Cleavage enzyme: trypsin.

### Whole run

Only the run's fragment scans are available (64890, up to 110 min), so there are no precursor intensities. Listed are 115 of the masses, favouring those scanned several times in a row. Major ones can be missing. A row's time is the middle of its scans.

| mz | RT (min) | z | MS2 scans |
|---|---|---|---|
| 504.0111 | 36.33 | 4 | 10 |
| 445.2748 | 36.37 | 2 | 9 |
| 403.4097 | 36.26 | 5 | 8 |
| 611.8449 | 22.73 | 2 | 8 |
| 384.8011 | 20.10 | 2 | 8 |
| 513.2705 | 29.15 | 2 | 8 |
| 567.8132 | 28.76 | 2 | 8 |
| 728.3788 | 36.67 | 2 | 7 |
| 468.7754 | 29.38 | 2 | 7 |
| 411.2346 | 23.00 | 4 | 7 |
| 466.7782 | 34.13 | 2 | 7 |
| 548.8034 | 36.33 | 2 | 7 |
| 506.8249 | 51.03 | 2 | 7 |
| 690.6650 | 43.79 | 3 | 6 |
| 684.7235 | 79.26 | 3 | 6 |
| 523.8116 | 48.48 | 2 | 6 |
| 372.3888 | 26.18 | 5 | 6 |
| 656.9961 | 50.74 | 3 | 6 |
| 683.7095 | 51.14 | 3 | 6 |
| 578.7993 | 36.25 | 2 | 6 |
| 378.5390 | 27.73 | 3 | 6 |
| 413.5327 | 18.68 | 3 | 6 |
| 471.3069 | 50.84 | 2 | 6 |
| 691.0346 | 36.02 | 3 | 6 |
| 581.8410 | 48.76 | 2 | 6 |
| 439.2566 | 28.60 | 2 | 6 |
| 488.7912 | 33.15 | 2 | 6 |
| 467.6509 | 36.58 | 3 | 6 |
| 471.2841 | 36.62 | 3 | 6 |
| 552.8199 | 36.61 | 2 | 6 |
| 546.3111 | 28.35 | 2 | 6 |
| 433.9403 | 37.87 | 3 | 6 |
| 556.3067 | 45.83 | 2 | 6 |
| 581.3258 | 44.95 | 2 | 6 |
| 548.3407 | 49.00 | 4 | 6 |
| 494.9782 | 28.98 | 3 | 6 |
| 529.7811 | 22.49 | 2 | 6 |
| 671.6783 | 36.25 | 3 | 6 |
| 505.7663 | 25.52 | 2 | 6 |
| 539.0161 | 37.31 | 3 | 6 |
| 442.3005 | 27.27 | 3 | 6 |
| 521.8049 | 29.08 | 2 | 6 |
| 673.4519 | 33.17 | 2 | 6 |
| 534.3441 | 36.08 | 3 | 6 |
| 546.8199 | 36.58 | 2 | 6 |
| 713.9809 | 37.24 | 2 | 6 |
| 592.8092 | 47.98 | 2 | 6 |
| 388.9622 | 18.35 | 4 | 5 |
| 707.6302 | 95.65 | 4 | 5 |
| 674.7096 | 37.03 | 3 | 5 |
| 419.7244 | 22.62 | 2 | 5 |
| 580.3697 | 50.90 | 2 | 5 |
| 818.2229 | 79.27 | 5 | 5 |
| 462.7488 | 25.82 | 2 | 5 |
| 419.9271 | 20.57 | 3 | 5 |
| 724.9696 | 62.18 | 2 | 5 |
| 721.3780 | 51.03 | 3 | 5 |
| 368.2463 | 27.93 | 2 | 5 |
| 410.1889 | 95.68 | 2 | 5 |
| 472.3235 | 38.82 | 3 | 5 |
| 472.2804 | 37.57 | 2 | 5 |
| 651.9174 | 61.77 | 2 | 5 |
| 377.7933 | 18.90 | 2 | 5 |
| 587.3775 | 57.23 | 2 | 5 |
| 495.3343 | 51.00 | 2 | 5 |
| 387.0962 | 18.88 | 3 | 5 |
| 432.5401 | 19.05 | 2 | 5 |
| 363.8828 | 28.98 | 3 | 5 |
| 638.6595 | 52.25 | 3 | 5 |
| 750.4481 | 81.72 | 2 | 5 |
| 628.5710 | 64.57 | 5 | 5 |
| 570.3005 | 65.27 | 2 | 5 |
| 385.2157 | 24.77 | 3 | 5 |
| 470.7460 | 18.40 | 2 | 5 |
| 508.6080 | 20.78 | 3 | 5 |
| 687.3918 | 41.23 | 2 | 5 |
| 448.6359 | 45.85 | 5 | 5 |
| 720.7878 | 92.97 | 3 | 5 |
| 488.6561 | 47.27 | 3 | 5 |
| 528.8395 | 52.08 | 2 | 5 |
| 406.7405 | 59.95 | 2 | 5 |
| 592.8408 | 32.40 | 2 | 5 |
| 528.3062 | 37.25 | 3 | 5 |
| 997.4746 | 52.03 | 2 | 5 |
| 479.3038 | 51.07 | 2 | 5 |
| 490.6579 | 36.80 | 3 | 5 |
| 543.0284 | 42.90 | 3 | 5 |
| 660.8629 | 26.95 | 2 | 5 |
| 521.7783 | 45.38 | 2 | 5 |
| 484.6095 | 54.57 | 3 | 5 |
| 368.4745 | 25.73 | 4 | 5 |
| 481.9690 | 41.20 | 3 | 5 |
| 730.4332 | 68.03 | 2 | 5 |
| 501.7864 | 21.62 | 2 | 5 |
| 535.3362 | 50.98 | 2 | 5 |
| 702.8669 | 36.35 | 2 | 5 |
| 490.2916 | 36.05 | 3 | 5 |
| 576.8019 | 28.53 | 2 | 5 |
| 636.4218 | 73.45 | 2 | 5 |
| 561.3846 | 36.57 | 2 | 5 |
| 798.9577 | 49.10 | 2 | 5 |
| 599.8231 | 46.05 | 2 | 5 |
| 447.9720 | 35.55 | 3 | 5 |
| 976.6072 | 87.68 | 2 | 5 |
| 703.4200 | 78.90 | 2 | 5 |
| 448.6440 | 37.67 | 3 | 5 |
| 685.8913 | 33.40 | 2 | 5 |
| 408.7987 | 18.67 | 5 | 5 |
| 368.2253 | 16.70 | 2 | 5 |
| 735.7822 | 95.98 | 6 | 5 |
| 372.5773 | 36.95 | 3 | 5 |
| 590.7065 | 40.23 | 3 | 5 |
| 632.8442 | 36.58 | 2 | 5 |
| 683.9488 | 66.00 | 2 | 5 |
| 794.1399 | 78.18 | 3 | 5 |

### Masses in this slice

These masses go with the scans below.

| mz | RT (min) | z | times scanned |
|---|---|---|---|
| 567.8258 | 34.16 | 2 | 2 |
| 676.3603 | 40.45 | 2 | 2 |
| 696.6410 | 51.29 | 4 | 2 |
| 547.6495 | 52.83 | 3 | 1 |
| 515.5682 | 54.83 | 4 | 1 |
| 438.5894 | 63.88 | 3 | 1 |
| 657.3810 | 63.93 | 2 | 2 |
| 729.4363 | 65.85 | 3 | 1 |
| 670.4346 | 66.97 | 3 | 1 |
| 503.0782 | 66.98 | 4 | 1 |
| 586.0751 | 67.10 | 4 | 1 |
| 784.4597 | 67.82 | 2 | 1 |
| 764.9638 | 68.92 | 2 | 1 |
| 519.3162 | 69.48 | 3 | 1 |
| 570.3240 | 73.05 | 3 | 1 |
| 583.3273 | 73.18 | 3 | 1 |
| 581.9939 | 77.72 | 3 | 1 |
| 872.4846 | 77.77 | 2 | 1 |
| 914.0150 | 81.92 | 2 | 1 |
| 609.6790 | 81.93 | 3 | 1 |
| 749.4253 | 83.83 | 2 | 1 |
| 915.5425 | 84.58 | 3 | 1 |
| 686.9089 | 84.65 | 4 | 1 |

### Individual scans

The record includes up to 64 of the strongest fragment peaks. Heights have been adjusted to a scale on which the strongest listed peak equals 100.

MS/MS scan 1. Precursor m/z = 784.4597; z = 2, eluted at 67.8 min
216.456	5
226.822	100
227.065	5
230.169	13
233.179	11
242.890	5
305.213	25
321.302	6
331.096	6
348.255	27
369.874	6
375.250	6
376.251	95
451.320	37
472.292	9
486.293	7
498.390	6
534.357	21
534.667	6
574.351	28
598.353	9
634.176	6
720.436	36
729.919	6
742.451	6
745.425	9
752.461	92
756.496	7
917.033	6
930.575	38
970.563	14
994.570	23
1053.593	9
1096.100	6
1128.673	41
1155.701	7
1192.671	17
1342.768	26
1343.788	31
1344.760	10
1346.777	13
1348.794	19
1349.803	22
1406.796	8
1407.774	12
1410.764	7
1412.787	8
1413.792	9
Interpreted peaks: 305.213 intact tag | 348.255 a1 | 376.251 b1 | 451.320 y1 | 534.357 y2-CH4SO | 574.351 b3 | 598.353 y2 | 720.436 y3-CH4SO | 752.461 prec-CH4SO++ | 930.575 y5-CH4SO | 970.563 b6 | 994.570 y5 | 1128.673 y7-CH4SO | 1192.671 y7
Rank 1: (+304.21)-APTPLWM(+15.99)K(+304.21)
Assignment confidence: fairly confident, 95%
Could also be: none

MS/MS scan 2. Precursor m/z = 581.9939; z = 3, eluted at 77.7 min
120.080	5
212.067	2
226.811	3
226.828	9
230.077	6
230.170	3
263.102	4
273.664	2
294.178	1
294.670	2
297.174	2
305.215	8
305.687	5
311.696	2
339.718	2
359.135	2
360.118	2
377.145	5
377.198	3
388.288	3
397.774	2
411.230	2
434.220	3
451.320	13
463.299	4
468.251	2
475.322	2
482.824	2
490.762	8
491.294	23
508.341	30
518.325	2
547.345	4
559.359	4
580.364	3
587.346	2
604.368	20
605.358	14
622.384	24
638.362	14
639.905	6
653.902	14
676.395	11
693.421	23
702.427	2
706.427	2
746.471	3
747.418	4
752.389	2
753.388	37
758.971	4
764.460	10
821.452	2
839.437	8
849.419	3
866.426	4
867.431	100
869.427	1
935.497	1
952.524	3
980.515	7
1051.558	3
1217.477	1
Interpreted peaks: 120.080 immonium F | 230.077 DN internal | 263.102 FD internal | 305.215 intact tag | 311.696 y3++ | 377.145 FDN internal | 451.320 y1 | 463.299 a1 | 491.294 b1 | 508.341 y2 | 605.358 y3-NH3 | 622.384 y3 | 638.362 b2 | 676.395 y4-NH3 | 693.421 y4 | 753.388 b3 | 764.460 y5 | 839.437 a4 | 849.419 b4-H2O | 867.431 b4 | 952.524 a5 | 980.515 b5 | 1051.558 b6
Rank 1: (+304.21)-WFDNLAANGK(+304.21)
Assignment confidence: confident, 99%
Could also be: none

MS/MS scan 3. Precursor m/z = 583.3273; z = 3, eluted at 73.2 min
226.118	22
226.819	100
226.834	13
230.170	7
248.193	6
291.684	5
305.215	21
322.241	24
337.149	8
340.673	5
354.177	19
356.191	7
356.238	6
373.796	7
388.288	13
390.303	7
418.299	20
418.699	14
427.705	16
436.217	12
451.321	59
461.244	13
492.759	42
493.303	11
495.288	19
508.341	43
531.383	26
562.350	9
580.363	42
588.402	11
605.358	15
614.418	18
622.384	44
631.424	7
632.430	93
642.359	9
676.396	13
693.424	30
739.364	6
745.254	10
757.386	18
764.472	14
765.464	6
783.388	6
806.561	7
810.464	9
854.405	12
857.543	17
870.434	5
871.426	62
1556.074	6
Compared with scan 2, the neutral mass is about 4.00 Da heavier. Shared peaks include scan 2's y1, y2, y3 and y4. Shifted by that mass: that scan's b1 to 495.288, b2 to 642.359, b3 to 757.386, b4 to 871.426.
Interpreted peaks: 305.215 intact tag | 451.321 y1 | 495.288 b1 | 508.341 y2 | 605.358 y3-NH3 | 622.384 y3 | 642.359 b2 | 676.396 y4-NH3 | 693.424 y4 | 757.386 b3 | 854.405 b4-NH3 | 871.426 b4
Rank 1: (+304.21)-W(+3.99)FDNLAANGK(+304.21)
Assignment confidence: fairly confident, 90%
Could also be: none

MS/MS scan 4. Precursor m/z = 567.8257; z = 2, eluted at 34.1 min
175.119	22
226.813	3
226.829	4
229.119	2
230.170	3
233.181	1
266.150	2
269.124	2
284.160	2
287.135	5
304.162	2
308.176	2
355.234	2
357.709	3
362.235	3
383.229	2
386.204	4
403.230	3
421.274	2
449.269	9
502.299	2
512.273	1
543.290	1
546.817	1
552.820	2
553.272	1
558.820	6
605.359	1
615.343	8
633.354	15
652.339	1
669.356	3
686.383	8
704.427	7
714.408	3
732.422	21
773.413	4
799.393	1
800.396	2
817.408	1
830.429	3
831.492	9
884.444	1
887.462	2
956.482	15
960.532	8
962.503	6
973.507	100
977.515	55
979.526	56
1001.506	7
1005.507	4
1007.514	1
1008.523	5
Interpreted peaks: 175.119 y1 | 266.150 PSV-H2O internal | 284.160 PSV internal | 287.135 y2-NH3 | 304.162 y2 | 362.235 b1 | 383.229 PSVV internal | 386.204 y3-NH3 | 403.230 y3 | 421.274 a2 | 449.269 b2 | 502.299 y4 | 512.273 PSVVE internal | 558.820 prec-H2O++ | 605.359 a4 | 615.343 b4-H2O | 633.354 b4 | 669.356 y6-NH3 | 686.383 y6 | 704.427 a5 | 714.408 b5-H2O | 732.422 b5 | 773.413 y7 | 831.492 b6 | 960.532 b7
Rank 1: (+304.21)-GSPSVVER
Assignment confidence: confident, 99%
Could also be: none

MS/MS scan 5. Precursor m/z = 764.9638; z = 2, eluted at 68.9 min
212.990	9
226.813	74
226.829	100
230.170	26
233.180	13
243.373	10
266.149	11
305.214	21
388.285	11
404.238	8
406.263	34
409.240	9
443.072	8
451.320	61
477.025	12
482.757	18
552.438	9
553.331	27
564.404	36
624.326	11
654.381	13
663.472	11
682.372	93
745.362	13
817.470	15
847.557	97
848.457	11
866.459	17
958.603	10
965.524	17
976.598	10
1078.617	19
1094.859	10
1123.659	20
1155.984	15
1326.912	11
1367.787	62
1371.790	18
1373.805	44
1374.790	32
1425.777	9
Interpreted peaks: 305.214 intact tag | 406.263 b1 | 451.320 y1 | 553.331 b2 | 564.404 y2 | 654.381 a3 | 663.472 y3 | 682.372 b3 | 847.557 y5 | 866.459 b5 | 965.524 b6 | 976.598 y6 | 1078.617 b7 | 1123.659 y7
Rank 1: (+304.21)-TFQ(+0.98)PSVLK(+304.21)
Assignment confidence: confident, 99%
Could also be: none

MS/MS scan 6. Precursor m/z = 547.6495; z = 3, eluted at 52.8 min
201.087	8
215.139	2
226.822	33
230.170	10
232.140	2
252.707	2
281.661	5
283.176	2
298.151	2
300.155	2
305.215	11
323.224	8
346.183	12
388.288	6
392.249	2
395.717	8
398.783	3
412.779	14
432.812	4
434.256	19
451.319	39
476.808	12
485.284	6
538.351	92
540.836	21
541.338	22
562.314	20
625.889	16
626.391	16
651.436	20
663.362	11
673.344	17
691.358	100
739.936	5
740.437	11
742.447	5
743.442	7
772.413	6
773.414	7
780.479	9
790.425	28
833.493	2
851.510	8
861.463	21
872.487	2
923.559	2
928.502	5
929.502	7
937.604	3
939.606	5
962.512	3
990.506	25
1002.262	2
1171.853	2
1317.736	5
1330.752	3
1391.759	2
Interpreted peaks: 201.087 AE internal | 300.155 EVA internal | 305.215 intact tag | 434.256 b1 | 451.319 y1 | 538.351 y2 | 562.314 b2 | 651.436 y3 | 663.362 a3 | 673.344 b3-H2O | 691.358 b3 | 772.413 b4-H2O | 780.479 y4 | 790.425 b4 | 851.510 y5 | 861.463 b5 | 962.512 a6 | 990.506 b6
Rank 1: (+304.21)-EQEVAEISK(+304.21)
Assignment confidence: confident, 99%
Could also be: none

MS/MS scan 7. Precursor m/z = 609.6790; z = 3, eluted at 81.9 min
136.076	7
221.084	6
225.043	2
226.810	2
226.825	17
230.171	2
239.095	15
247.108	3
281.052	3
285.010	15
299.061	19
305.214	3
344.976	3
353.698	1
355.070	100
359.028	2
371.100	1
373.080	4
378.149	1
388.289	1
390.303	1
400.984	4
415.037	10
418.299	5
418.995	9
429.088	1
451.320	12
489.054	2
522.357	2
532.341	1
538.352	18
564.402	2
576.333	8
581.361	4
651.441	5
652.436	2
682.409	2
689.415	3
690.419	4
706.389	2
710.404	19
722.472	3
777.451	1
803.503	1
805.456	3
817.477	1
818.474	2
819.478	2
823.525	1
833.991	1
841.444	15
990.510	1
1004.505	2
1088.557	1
Interpreted peaks: 136.076 immonium Y | 305.214 intact tag | 390.303 a1 | 418.299 b1 | 451.320 y1 | 538.352 y2 | 581.361 b2 | 651.441 y3 | 682.409 a3 | 710.404 b3 | 722.472 y4 | 823.525 y5 | 841.444 b4 | 1004.505 b5
Rank 1: (+304.21)-IYEMYTAISK(+304.21)
Assignment confidence: confident, 99%
Could also be: none

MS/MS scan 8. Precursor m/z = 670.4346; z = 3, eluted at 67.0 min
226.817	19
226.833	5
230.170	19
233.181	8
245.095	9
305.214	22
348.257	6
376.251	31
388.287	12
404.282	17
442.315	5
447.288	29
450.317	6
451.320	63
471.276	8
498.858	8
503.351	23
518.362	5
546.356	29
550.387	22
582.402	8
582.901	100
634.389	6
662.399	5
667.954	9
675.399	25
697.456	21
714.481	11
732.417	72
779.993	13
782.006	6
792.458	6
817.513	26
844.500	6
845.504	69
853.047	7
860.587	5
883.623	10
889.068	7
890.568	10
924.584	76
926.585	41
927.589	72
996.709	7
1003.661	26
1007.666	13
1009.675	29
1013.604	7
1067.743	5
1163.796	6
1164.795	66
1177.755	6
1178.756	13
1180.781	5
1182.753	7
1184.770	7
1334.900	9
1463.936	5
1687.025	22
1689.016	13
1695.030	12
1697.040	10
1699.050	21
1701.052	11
Interpreted peaks: 305.214 intact tag | 348.257 a1 | 376.251 b1 | 442.315 y2++ | 447.288 b2 | 451.320 y1 | 498.858 y3++ | 518.362 a3 | 546.356 b3 | 582.901 y5++ | 667.954 y7++ | 675.399 b4 | 714.481 PALK(+304.21) internal | 732.417 b5 | 779.993 b10++ | 782.006 y9++ | 817.513 a6 | 845.504 b6 | 883.623 y2 | 996.709 y3 | 1067.743 y4 | 1164.795 y5 | 1334.900 y7 | 1463.936 y8
Rank 1: (+304.21)-AAVEGIPALK(+304.21)K(+304.21)
Assignment confidence: confident, 99%
Could also be: none

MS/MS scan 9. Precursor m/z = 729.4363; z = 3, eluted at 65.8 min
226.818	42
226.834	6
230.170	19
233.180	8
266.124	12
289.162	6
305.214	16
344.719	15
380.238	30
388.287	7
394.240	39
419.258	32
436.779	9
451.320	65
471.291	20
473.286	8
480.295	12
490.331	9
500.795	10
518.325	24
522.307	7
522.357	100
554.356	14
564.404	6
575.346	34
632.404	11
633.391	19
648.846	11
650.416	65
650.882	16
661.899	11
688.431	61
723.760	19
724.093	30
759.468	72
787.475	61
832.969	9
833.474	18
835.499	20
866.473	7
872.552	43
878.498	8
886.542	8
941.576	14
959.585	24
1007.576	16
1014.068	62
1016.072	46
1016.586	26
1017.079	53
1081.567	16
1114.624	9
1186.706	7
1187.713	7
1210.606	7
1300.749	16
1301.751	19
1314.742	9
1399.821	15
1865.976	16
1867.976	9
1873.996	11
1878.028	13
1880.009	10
Interpreted peaks: 266.124 HQ internal | 305.214 intact tag | 394.240 y4++ | 419.258 b1 | 451.320 y1 | 490.331 a2 | 500.795 y6++ | 518.325 b2 | 522.357 y2 | 575.346 b3 | 632.404 y3-H2O | 633.391 y3-NH3 | 650.416 y3 | 688.431 b4 | 723.760 prec-NH3+++ | 724.093 prec-NH3+++ isotope | 759.468 b5 | 787.475 y4 | 832.969 b13++ | 872.552 b6 | 886.542 y5 | 941.576 b7-H2O | 959.585 b7 | 1114.624 y7 | 1186.706 b9 | 1187.713 b9 isotope | 1300.749 b10 | 1301.751 b10 isotope | 1314.742 y9 | 1399.821 b11
Rank 1: (+304.21)-NVGIAISLNNVHQAK(+304.21)
Assignment confidence: confident, 99%
Could also be: none

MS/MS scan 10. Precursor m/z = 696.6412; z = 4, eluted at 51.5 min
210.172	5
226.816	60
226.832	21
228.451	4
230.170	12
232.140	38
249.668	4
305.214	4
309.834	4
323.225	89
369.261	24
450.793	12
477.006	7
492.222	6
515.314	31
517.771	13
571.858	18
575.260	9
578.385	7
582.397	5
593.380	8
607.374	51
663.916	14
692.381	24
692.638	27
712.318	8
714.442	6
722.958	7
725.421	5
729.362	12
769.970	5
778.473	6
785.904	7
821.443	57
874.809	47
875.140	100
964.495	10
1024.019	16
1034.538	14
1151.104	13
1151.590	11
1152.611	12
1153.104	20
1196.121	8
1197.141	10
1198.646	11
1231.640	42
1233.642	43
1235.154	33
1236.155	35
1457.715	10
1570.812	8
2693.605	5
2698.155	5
Interpreted peaks: no assignments
Rank 1: unknown

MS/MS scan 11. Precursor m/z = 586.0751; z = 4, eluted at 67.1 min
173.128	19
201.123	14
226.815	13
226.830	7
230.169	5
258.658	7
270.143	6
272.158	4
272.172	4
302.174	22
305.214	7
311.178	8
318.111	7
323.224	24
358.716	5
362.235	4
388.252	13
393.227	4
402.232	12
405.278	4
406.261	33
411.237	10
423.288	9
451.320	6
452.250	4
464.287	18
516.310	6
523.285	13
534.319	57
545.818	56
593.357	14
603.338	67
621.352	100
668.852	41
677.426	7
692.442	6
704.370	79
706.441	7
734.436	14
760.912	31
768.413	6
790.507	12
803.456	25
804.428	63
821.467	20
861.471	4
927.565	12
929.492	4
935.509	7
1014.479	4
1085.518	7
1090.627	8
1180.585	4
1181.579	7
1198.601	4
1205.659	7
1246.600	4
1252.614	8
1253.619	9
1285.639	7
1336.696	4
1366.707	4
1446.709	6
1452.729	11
Interpreted peaks: no assignments
Rank 1: no confident match

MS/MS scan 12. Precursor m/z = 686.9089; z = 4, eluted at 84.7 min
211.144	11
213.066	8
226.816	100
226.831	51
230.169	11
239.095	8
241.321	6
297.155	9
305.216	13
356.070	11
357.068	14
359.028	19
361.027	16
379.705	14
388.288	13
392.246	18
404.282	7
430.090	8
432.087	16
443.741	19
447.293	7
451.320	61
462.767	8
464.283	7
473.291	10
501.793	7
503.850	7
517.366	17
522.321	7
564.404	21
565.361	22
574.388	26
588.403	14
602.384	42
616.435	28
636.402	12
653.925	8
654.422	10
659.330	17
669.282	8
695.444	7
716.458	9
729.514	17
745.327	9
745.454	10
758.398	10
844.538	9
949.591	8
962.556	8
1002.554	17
Interpreted peaks: 297.155 PQA internal | 305.216 intact tag | 404.282 b1 | 451.320 y1 | 517.366 b2 | 564.404 y2 | 616.435 b3 | 729.514 b4 | 844.538 b5 | 949.591 y6
Rank 1: (+304.21)-VIVIDQAQTLNPQAANSLLK(+304.21)
Assignment confidence: fairly confident, 90%
Could also be: none

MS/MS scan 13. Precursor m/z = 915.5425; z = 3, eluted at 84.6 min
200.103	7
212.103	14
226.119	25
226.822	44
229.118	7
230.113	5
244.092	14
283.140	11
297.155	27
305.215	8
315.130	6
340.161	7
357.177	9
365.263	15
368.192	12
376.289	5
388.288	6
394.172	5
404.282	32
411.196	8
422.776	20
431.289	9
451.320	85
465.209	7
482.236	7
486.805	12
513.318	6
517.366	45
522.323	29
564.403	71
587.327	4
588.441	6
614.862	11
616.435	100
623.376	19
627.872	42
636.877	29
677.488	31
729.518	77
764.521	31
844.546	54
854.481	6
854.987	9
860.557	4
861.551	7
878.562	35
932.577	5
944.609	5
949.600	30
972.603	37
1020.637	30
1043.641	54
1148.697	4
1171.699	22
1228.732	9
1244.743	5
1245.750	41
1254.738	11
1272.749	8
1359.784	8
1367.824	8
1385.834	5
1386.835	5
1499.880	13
Same neutral mass as scan 12, at another charge and at about the same time. Recurring here: scan 12's b1, b2, b3, b4, b5, y1, y2 and y6.
Interpreted peaks: 200.103 QA internal | 212.103 NP internal | 226.119 PQ internal | 229.118 ID internal | 230.113 QT internal | 244.092 DQ internal | 297.155 PQA internal | 305.215 intact tag | 315.130 DQA internal | 340.161 NPQ internal | 357.177 IDQ internal | 368.192 PQAA internal | 376.289 a1 | 404.282 b1 | 411.196 NPQA internal | 451.320 y1 | 482.236 PQAAN internal | 517.366 b2 | 564.403 y2 | 588.441 a3 | 614.862 y9-NH3++ | 616.435 b3 | 623.376 y9++ | 677.488 y3 | 729.518 b4 | 764.521 y4 | 844.546 b5 | 860.557 y5-H2O | 878.562 y5 | 932.577 y6-NH3 | 944.609 a6 | 949.600 y6 | 972.603 b6 | 1020.637 y7 | 1043.641 b7 | 1148.697 y8 | 1171.699 b8 | 1228.732 y9-NH3 | 1245.750 y9 | 1254.738 b9-H2O | 1272.749 b9 | 1359.784 y10 | 1367.824 b10-H2O | 1385.834 b10 | 1386.835 b10 isotope | 1499.880 b11
Rank 1: (+304.21)-VIVIDQAQTLNPQAANSLLK(+304.21)
Assignment confidence: confident, 99%
Could also be: none

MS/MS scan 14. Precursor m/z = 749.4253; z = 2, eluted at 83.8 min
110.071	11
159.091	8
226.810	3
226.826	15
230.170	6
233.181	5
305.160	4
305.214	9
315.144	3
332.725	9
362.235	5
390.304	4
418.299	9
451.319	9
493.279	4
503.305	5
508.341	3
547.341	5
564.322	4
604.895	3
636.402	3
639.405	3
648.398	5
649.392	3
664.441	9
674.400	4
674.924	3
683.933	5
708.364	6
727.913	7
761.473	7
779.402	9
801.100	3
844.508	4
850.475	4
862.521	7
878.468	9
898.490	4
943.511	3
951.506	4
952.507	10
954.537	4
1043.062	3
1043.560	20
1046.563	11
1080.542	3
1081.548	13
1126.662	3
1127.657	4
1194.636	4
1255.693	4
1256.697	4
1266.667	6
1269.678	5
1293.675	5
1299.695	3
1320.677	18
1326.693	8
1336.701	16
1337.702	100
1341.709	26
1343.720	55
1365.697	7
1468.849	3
Interpreted peaks: 159.091 immonium W | 305.160 y2-NH3 | 305.214 intact tag | 390.304 a1 | 418.299 b1 | 547.341 b2 | 761.473 b4 | 844.508 b5-H2O | 862.521 b5 | 951.506 y7 | 1080.542 y8
Rank 1: (+304.21)-LETLTWQFR
Assignment confidence: fairly confident, 90%
Could also be: none

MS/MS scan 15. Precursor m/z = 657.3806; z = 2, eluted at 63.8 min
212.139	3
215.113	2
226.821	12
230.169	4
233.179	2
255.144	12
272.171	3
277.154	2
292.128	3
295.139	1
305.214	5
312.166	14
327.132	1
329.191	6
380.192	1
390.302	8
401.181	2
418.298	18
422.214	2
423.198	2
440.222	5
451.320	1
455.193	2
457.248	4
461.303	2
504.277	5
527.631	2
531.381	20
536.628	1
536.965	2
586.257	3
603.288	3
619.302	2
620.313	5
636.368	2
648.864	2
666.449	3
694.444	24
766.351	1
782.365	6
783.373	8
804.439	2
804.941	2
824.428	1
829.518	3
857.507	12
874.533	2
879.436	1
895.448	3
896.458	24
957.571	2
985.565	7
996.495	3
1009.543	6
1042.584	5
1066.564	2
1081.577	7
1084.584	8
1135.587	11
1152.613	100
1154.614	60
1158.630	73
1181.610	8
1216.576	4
Interpreted peaks: 255.144 y2-NH3 | 272.171 y2 | 305.214 intact tag | 312.166 y3-NH3 | 329.191 y3 | 390.302 a1 | 418.298 b1 | 440.222 y4-NH3 | 455.193 YYQ internal | 457.248 y4 | 531.381 b2 | 603.288 y5-NH3 | 620.313 y5 | 648.864 prec-NH3++ | 666.449 a3 | 694.444 b3 | 766.351 y6-NH3 | 783.373 y6 | 857.507 b4 | 879.436 y7-NH3 | 896.458 y7 | 957.571 a5 | 985.565 b5 | 1042.584 b6
Rank 1: (+304.21)-ILYYQGPR
Assignment confidence: confident, 99%
Could also be: none

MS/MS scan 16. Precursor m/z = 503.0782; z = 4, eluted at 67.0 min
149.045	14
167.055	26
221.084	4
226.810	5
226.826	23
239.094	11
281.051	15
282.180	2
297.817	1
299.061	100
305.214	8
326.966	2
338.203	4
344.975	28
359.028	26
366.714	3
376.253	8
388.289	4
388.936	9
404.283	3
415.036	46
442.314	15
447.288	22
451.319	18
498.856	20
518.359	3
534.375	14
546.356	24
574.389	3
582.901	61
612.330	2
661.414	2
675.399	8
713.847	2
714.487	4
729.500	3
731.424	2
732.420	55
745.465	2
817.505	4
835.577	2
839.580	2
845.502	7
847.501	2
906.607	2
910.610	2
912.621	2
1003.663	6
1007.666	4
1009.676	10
The same neutral mass as scan 8, in a different charge state and at about the same time. The peaks in common include scan 8's b3, b4, b5, b6, y1, y2++, y3++ and y5++.
Interpreted peaks: 282.180 IPA internal | 305.214 intact tag | 376.253 b1 | 388.936 y5+++ | 442.314 y2++ | 447.288 b2 | 451.319 y1 | 498.856 y3++ | 518.359 a3 | 534.375 y4++ | 546.356 b3 | 574.389 y5-NH3++ | 582.901 y5++ | 675.399 b4 | 714.487 PALK(+304.21) internal | 732.420 b5 | 817.505 a6 | 845.502 b6
Rank 1: (+304.21)-AAVEGIPALK(+304.21)K(+304.21)
Assignment confidence: confident, 99%
Could also be: none

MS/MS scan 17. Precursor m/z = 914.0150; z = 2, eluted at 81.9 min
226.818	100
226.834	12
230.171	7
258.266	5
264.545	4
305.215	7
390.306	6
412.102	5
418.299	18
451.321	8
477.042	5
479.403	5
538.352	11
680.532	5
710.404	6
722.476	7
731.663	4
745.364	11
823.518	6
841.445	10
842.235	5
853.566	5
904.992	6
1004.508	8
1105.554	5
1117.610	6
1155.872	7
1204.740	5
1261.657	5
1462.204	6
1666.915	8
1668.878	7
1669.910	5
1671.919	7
The same neutral mass as scan 7, at another charge and at about the same time. Shared peaks include that scan's b1, b3, b4, b5, y1, y2, y4 and y5.
Interpreted peaks: 305.215 intact tag | 390.306 a1 | 418.299 b1 | 451.321 y1 | 538.352 y2 | 710.404 b3 | 722.476 y4 | 823.518 y5 | 841.445 b4 | 1004.508 b5 | 1105.554 b6
Rank 1: (+304.21)-IYEMYTAISK(+304.21)
Assignment confidence: confident, 99%
Could also be: none

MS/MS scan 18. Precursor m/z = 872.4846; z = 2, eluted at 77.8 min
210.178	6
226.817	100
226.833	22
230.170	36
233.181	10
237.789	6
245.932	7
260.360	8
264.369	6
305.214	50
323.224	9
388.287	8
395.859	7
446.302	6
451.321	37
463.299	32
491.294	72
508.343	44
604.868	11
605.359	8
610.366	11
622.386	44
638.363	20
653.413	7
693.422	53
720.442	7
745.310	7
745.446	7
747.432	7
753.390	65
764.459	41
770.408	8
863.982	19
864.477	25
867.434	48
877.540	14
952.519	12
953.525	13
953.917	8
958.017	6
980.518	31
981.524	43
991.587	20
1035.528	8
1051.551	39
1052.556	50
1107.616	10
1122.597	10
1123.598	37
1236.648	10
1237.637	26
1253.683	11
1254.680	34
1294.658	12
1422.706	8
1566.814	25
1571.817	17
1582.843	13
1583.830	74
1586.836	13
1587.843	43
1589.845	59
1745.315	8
Same neutral mass as scan 2, at another charge and at about the same time. The peaks in common include scan 2's b4, b5, b6, y1, y2, y3, y4 and y5.
Interpreted peaks: 305.214 intact tag | 451.321 y1 | 463.299 a1 | 491.294 b1 | 508.343 y2 | 605.359 y3-NH3 | 610.366 a2 | 622.386 y3 | 638.363 b2 | 693.422 y4 | 747.432 y5-NH3 | 753.390 b3 | 764.459 y5 | 863.982 prec-NH3++ | 864.477 prec-NH3++ isotope | 867.434 b4 | 877.540 y6 | 952.519 a5 | 953.525 a5 isotope | 980.518 b5 | 991.587 y7 | 1051.551 b6 | 1052.556 b6 isotope | 1122.597 b7 | 1253.683 y9
Rank 1: (+304.21)-WFDNLAANGK(+304.21)
Assignment confidence: confident, 99%
Could also be: none

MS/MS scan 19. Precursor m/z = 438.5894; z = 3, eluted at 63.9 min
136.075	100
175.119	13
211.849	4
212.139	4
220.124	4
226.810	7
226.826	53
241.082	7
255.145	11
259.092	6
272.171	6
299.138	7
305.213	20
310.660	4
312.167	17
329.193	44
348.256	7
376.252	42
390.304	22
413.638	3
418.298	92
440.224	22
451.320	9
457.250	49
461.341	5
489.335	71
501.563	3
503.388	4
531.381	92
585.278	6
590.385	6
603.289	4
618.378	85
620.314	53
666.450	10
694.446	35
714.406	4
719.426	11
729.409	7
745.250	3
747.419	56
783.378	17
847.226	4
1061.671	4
The same neutral mass as scan 15, at another charge and at about the same time. Recurring here: scan 15's b1, b2, b3, y2, y3, y4, y5 and y6.
Interpreted peaks: 136.075 immonium Y | 175.119 y1 | 255.145 y2-NH3 | 272.171 y2 | 305.213 intact tag | 310.660 y5++ | 312.167 y3-NH3 | 329.193 y3 | 390.304 a1 | 418.298 b1 | 440.224 y4-NH3 | 457.250 y4 | 503.388 a2 | 531.381 b2 | 603.289 y5-NH3 | 620.314 y5 | 666.450 a3 | 694.446 b3 | 783.378 y6
Rank 1: (+304.21)-ILYYQGPR
Assignment confidence: confident, 99%
Could also be: none

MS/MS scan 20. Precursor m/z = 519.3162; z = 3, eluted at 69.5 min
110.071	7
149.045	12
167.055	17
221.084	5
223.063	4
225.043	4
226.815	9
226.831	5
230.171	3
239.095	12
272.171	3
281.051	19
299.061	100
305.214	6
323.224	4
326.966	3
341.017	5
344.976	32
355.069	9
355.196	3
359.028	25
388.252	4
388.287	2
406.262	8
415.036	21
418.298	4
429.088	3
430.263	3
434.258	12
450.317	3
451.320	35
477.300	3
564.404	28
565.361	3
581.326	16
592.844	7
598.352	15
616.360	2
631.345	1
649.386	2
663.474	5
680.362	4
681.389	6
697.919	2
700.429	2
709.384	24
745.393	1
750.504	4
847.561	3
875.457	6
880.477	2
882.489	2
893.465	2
Against scan 5, the neutral mass is about 27.01 Da heavier. Shared peaks include that scan's y1, y2, y3 and y5. Moved by the same mass: scan 5's b3 to 709.384, b5 to 893.465.
Interpreted peaks: 305.214 intact tag | 406.262 a1 | 434.258 b1 | 451.320 y1 | 564.404 y2 | 581.326 b2 | 663.474 y3 | 681.389 a3 | 709.384 b3 | 750.504 y4 | 847.561 y5 | 875.457 b5-H2O | 893.465 b5
Rank 1: (+304.21)-T(+27.99)FQPSVLK(+304.21)
Assignment confidence: leaning, 75%
Could also be: none

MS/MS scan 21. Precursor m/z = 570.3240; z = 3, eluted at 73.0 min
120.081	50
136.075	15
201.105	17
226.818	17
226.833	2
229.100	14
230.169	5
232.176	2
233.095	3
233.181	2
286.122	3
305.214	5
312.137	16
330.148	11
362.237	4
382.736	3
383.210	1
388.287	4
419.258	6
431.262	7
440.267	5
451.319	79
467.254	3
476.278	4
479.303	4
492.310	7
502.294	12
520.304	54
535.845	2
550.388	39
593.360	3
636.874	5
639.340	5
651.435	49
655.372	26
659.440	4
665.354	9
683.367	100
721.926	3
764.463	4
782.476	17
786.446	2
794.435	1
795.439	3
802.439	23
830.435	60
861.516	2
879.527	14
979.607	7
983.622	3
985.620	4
Interpreted peaks: 120.081 immonium F | 136.075 immonium Y | 201.105 PM-CO internal | 229.100 PM internal | 233.095 MT internal | 305.214 intact tag | 312.137 PMT-H2O internal | 330.148 PMT internal | 362.237 b1 | 382.736 y4-H2O++ | 419.258 b2 | 431.262 y5-H2O++ | 440.267 y5++ | 451.319 y1 | 492.310 a3 | 502.294 b3-H2O | 520.304 b3 | 550.388 y2 | 651.435 y3 | 655.372 a4 | 665.354 b4-H2O | 683.367 b4 | 764.463 y4-H2O | 782.476 y4 | 802.439 a5 | 830.435 b5 | 861.516 y5-H2O | 879.527 y5
Rank 1: (+304.21)-GGTYFPMTVK(+304.21)
Assignment confidence: confident, 99%
Could also be: none

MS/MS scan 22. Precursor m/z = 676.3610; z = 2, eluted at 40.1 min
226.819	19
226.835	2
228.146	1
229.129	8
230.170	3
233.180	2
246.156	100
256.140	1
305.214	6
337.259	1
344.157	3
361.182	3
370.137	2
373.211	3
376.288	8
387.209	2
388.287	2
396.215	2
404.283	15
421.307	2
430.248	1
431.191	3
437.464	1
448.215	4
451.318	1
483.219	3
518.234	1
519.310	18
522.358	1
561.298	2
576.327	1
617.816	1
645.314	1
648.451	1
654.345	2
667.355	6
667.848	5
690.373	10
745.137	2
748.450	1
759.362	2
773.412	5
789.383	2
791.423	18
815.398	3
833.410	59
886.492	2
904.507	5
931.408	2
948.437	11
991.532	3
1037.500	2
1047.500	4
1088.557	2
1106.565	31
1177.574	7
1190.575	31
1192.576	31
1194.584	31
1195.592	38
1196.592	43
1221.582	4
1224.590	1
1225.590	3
Interpreted peaks: 228.146 y2-H2O | 229.129 y2-NH3 | 246.156 y2 | 305.214 intact tag | 344.157 y3-NH3 | 361.182 y3 | 376.288 a1 | 404.283 b1 | 431.191 y4-NH3 | 448.215 y4 | 519.310 b2 | 561.298 y5 | 576.327 b3 | 645.314 y6-NH3 | 667.355 prec-H2O++ | 667.848 prec-NH3++ | 690.373 b4 | 759.362 y7-NH3 | 773.412 b5-H2O | 791.423 b5 | 815.398 y8-H2O | 833.410 y8 | 886.492 b6-H2O | 904.507 b6 | 931.408 y9-NH3 | 948.437 y9 | 991.532 b7 | 1088.557 b8-H2O | 1106.565 b8
Rank 1: (+304.21)-VDGNTISDAR
Assignment confidence: confident, 99%
Could also be: none

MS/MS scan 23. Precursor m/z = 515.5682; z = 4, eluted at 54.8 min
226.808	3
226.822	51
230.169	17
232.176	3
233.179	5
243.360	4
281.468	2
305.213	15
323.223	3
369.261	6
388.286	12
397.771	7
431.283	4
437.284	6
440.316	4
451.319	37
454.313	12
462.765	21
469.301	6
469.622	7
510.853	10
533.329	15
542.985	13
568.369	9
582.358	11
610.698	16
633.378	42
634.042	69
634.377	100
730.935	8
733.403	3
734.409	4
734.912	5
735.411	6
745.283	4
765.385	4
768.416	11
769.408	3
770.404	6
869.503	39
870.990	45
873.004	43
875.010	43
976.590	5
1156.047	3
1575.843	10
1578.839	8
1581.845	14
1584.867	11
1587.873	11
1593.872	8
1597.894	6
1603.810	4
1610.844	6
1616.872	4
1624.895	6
Interpreted peaks: 305.213 intact tag | 369.261 b1++ | 397.771 b2++ | 431.283 b6+++ | 451.319 y1 | 454.313 b3++ | 462.765 y5++ | 469.622 b7+++ | 510.853 b4++ | 568.369 b5++ | 582.358 y2 | 730.935 b8-NH3++ | 768.416 y4
Rank 1: (+304.21)-K(+304.21)GLLDRDAMK(+304.21)
Assignment confidence: confident, 99%
Could also be: none

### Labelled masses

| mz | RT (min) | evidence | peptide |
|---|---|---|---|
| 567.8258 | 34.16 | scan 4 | (+304.21)-GSPSVVER |
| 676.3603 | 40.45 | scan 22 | (+304.21)-VDGNTISDAR |
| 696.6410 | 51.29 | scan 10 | unlabelled |
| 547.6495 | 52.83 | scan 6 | (+304.21)-EQEVAEISK(+304.21) |
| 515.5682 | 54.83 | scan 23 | (+304.21)-K(+304.21)GLLDRDAMK(+304.21) |
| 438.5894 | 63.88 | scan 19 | (+304.21)-ILYYQGPR |
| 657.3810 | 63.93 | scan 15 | (+304.21)-ILYYQGPR |
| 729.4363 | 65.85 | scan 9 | (+304.21)-NVGIAISLNNVHQAK(+304.21) |
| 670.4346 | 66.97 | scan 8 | (+304.21)-AAVEGIPALK(+304.21)K(+304.21) |
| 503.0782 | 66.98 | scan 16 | (+304.21)-AAVEGIPALK(+304.21)K(+304.21) |
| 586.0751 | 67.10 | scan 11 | unlabelled |
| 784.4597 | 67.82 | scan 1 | (+304.21)-APTPLWM(+15.99)K(+304.21) |
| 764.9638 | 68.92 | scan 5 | (+304.21)-TFQ(+0.98)PSVLK(+304.21) |
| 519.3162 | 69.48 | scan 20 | (+304.21)-T(+27.99)FQPSVLK(+304.21) (uncertain) |
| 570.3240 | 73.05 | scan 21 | (+304.21)-GGTYFPMTVK(+304.21) |
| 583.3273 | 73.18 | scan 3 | (+304.21)-W(+3.99)FDNLAANGK(+304.21) |
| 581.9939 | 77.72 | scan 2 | (+304.21)-WFDNLAANGK(+304.21) |
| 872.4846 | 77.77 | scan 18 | (+304.21)-WFDNLAANGK(+304.21) |
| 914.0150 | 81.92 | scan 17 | (+304.21)-IYEMYTAISK(+304.21) |
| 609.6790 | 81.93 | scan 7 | (+304.21)-IYEMYTAISK(+304.21) |
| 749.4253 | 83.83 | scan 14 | (+304.21)-LETLTWQFR |
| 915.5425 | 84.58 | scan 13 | (+304.21)-VIVIDQAQTLNPQAANSLLK(+304.21) |
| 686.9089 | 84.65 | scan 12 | (+304.21)-VIVIDQAQTLNPQAANSLLK(+304.21) |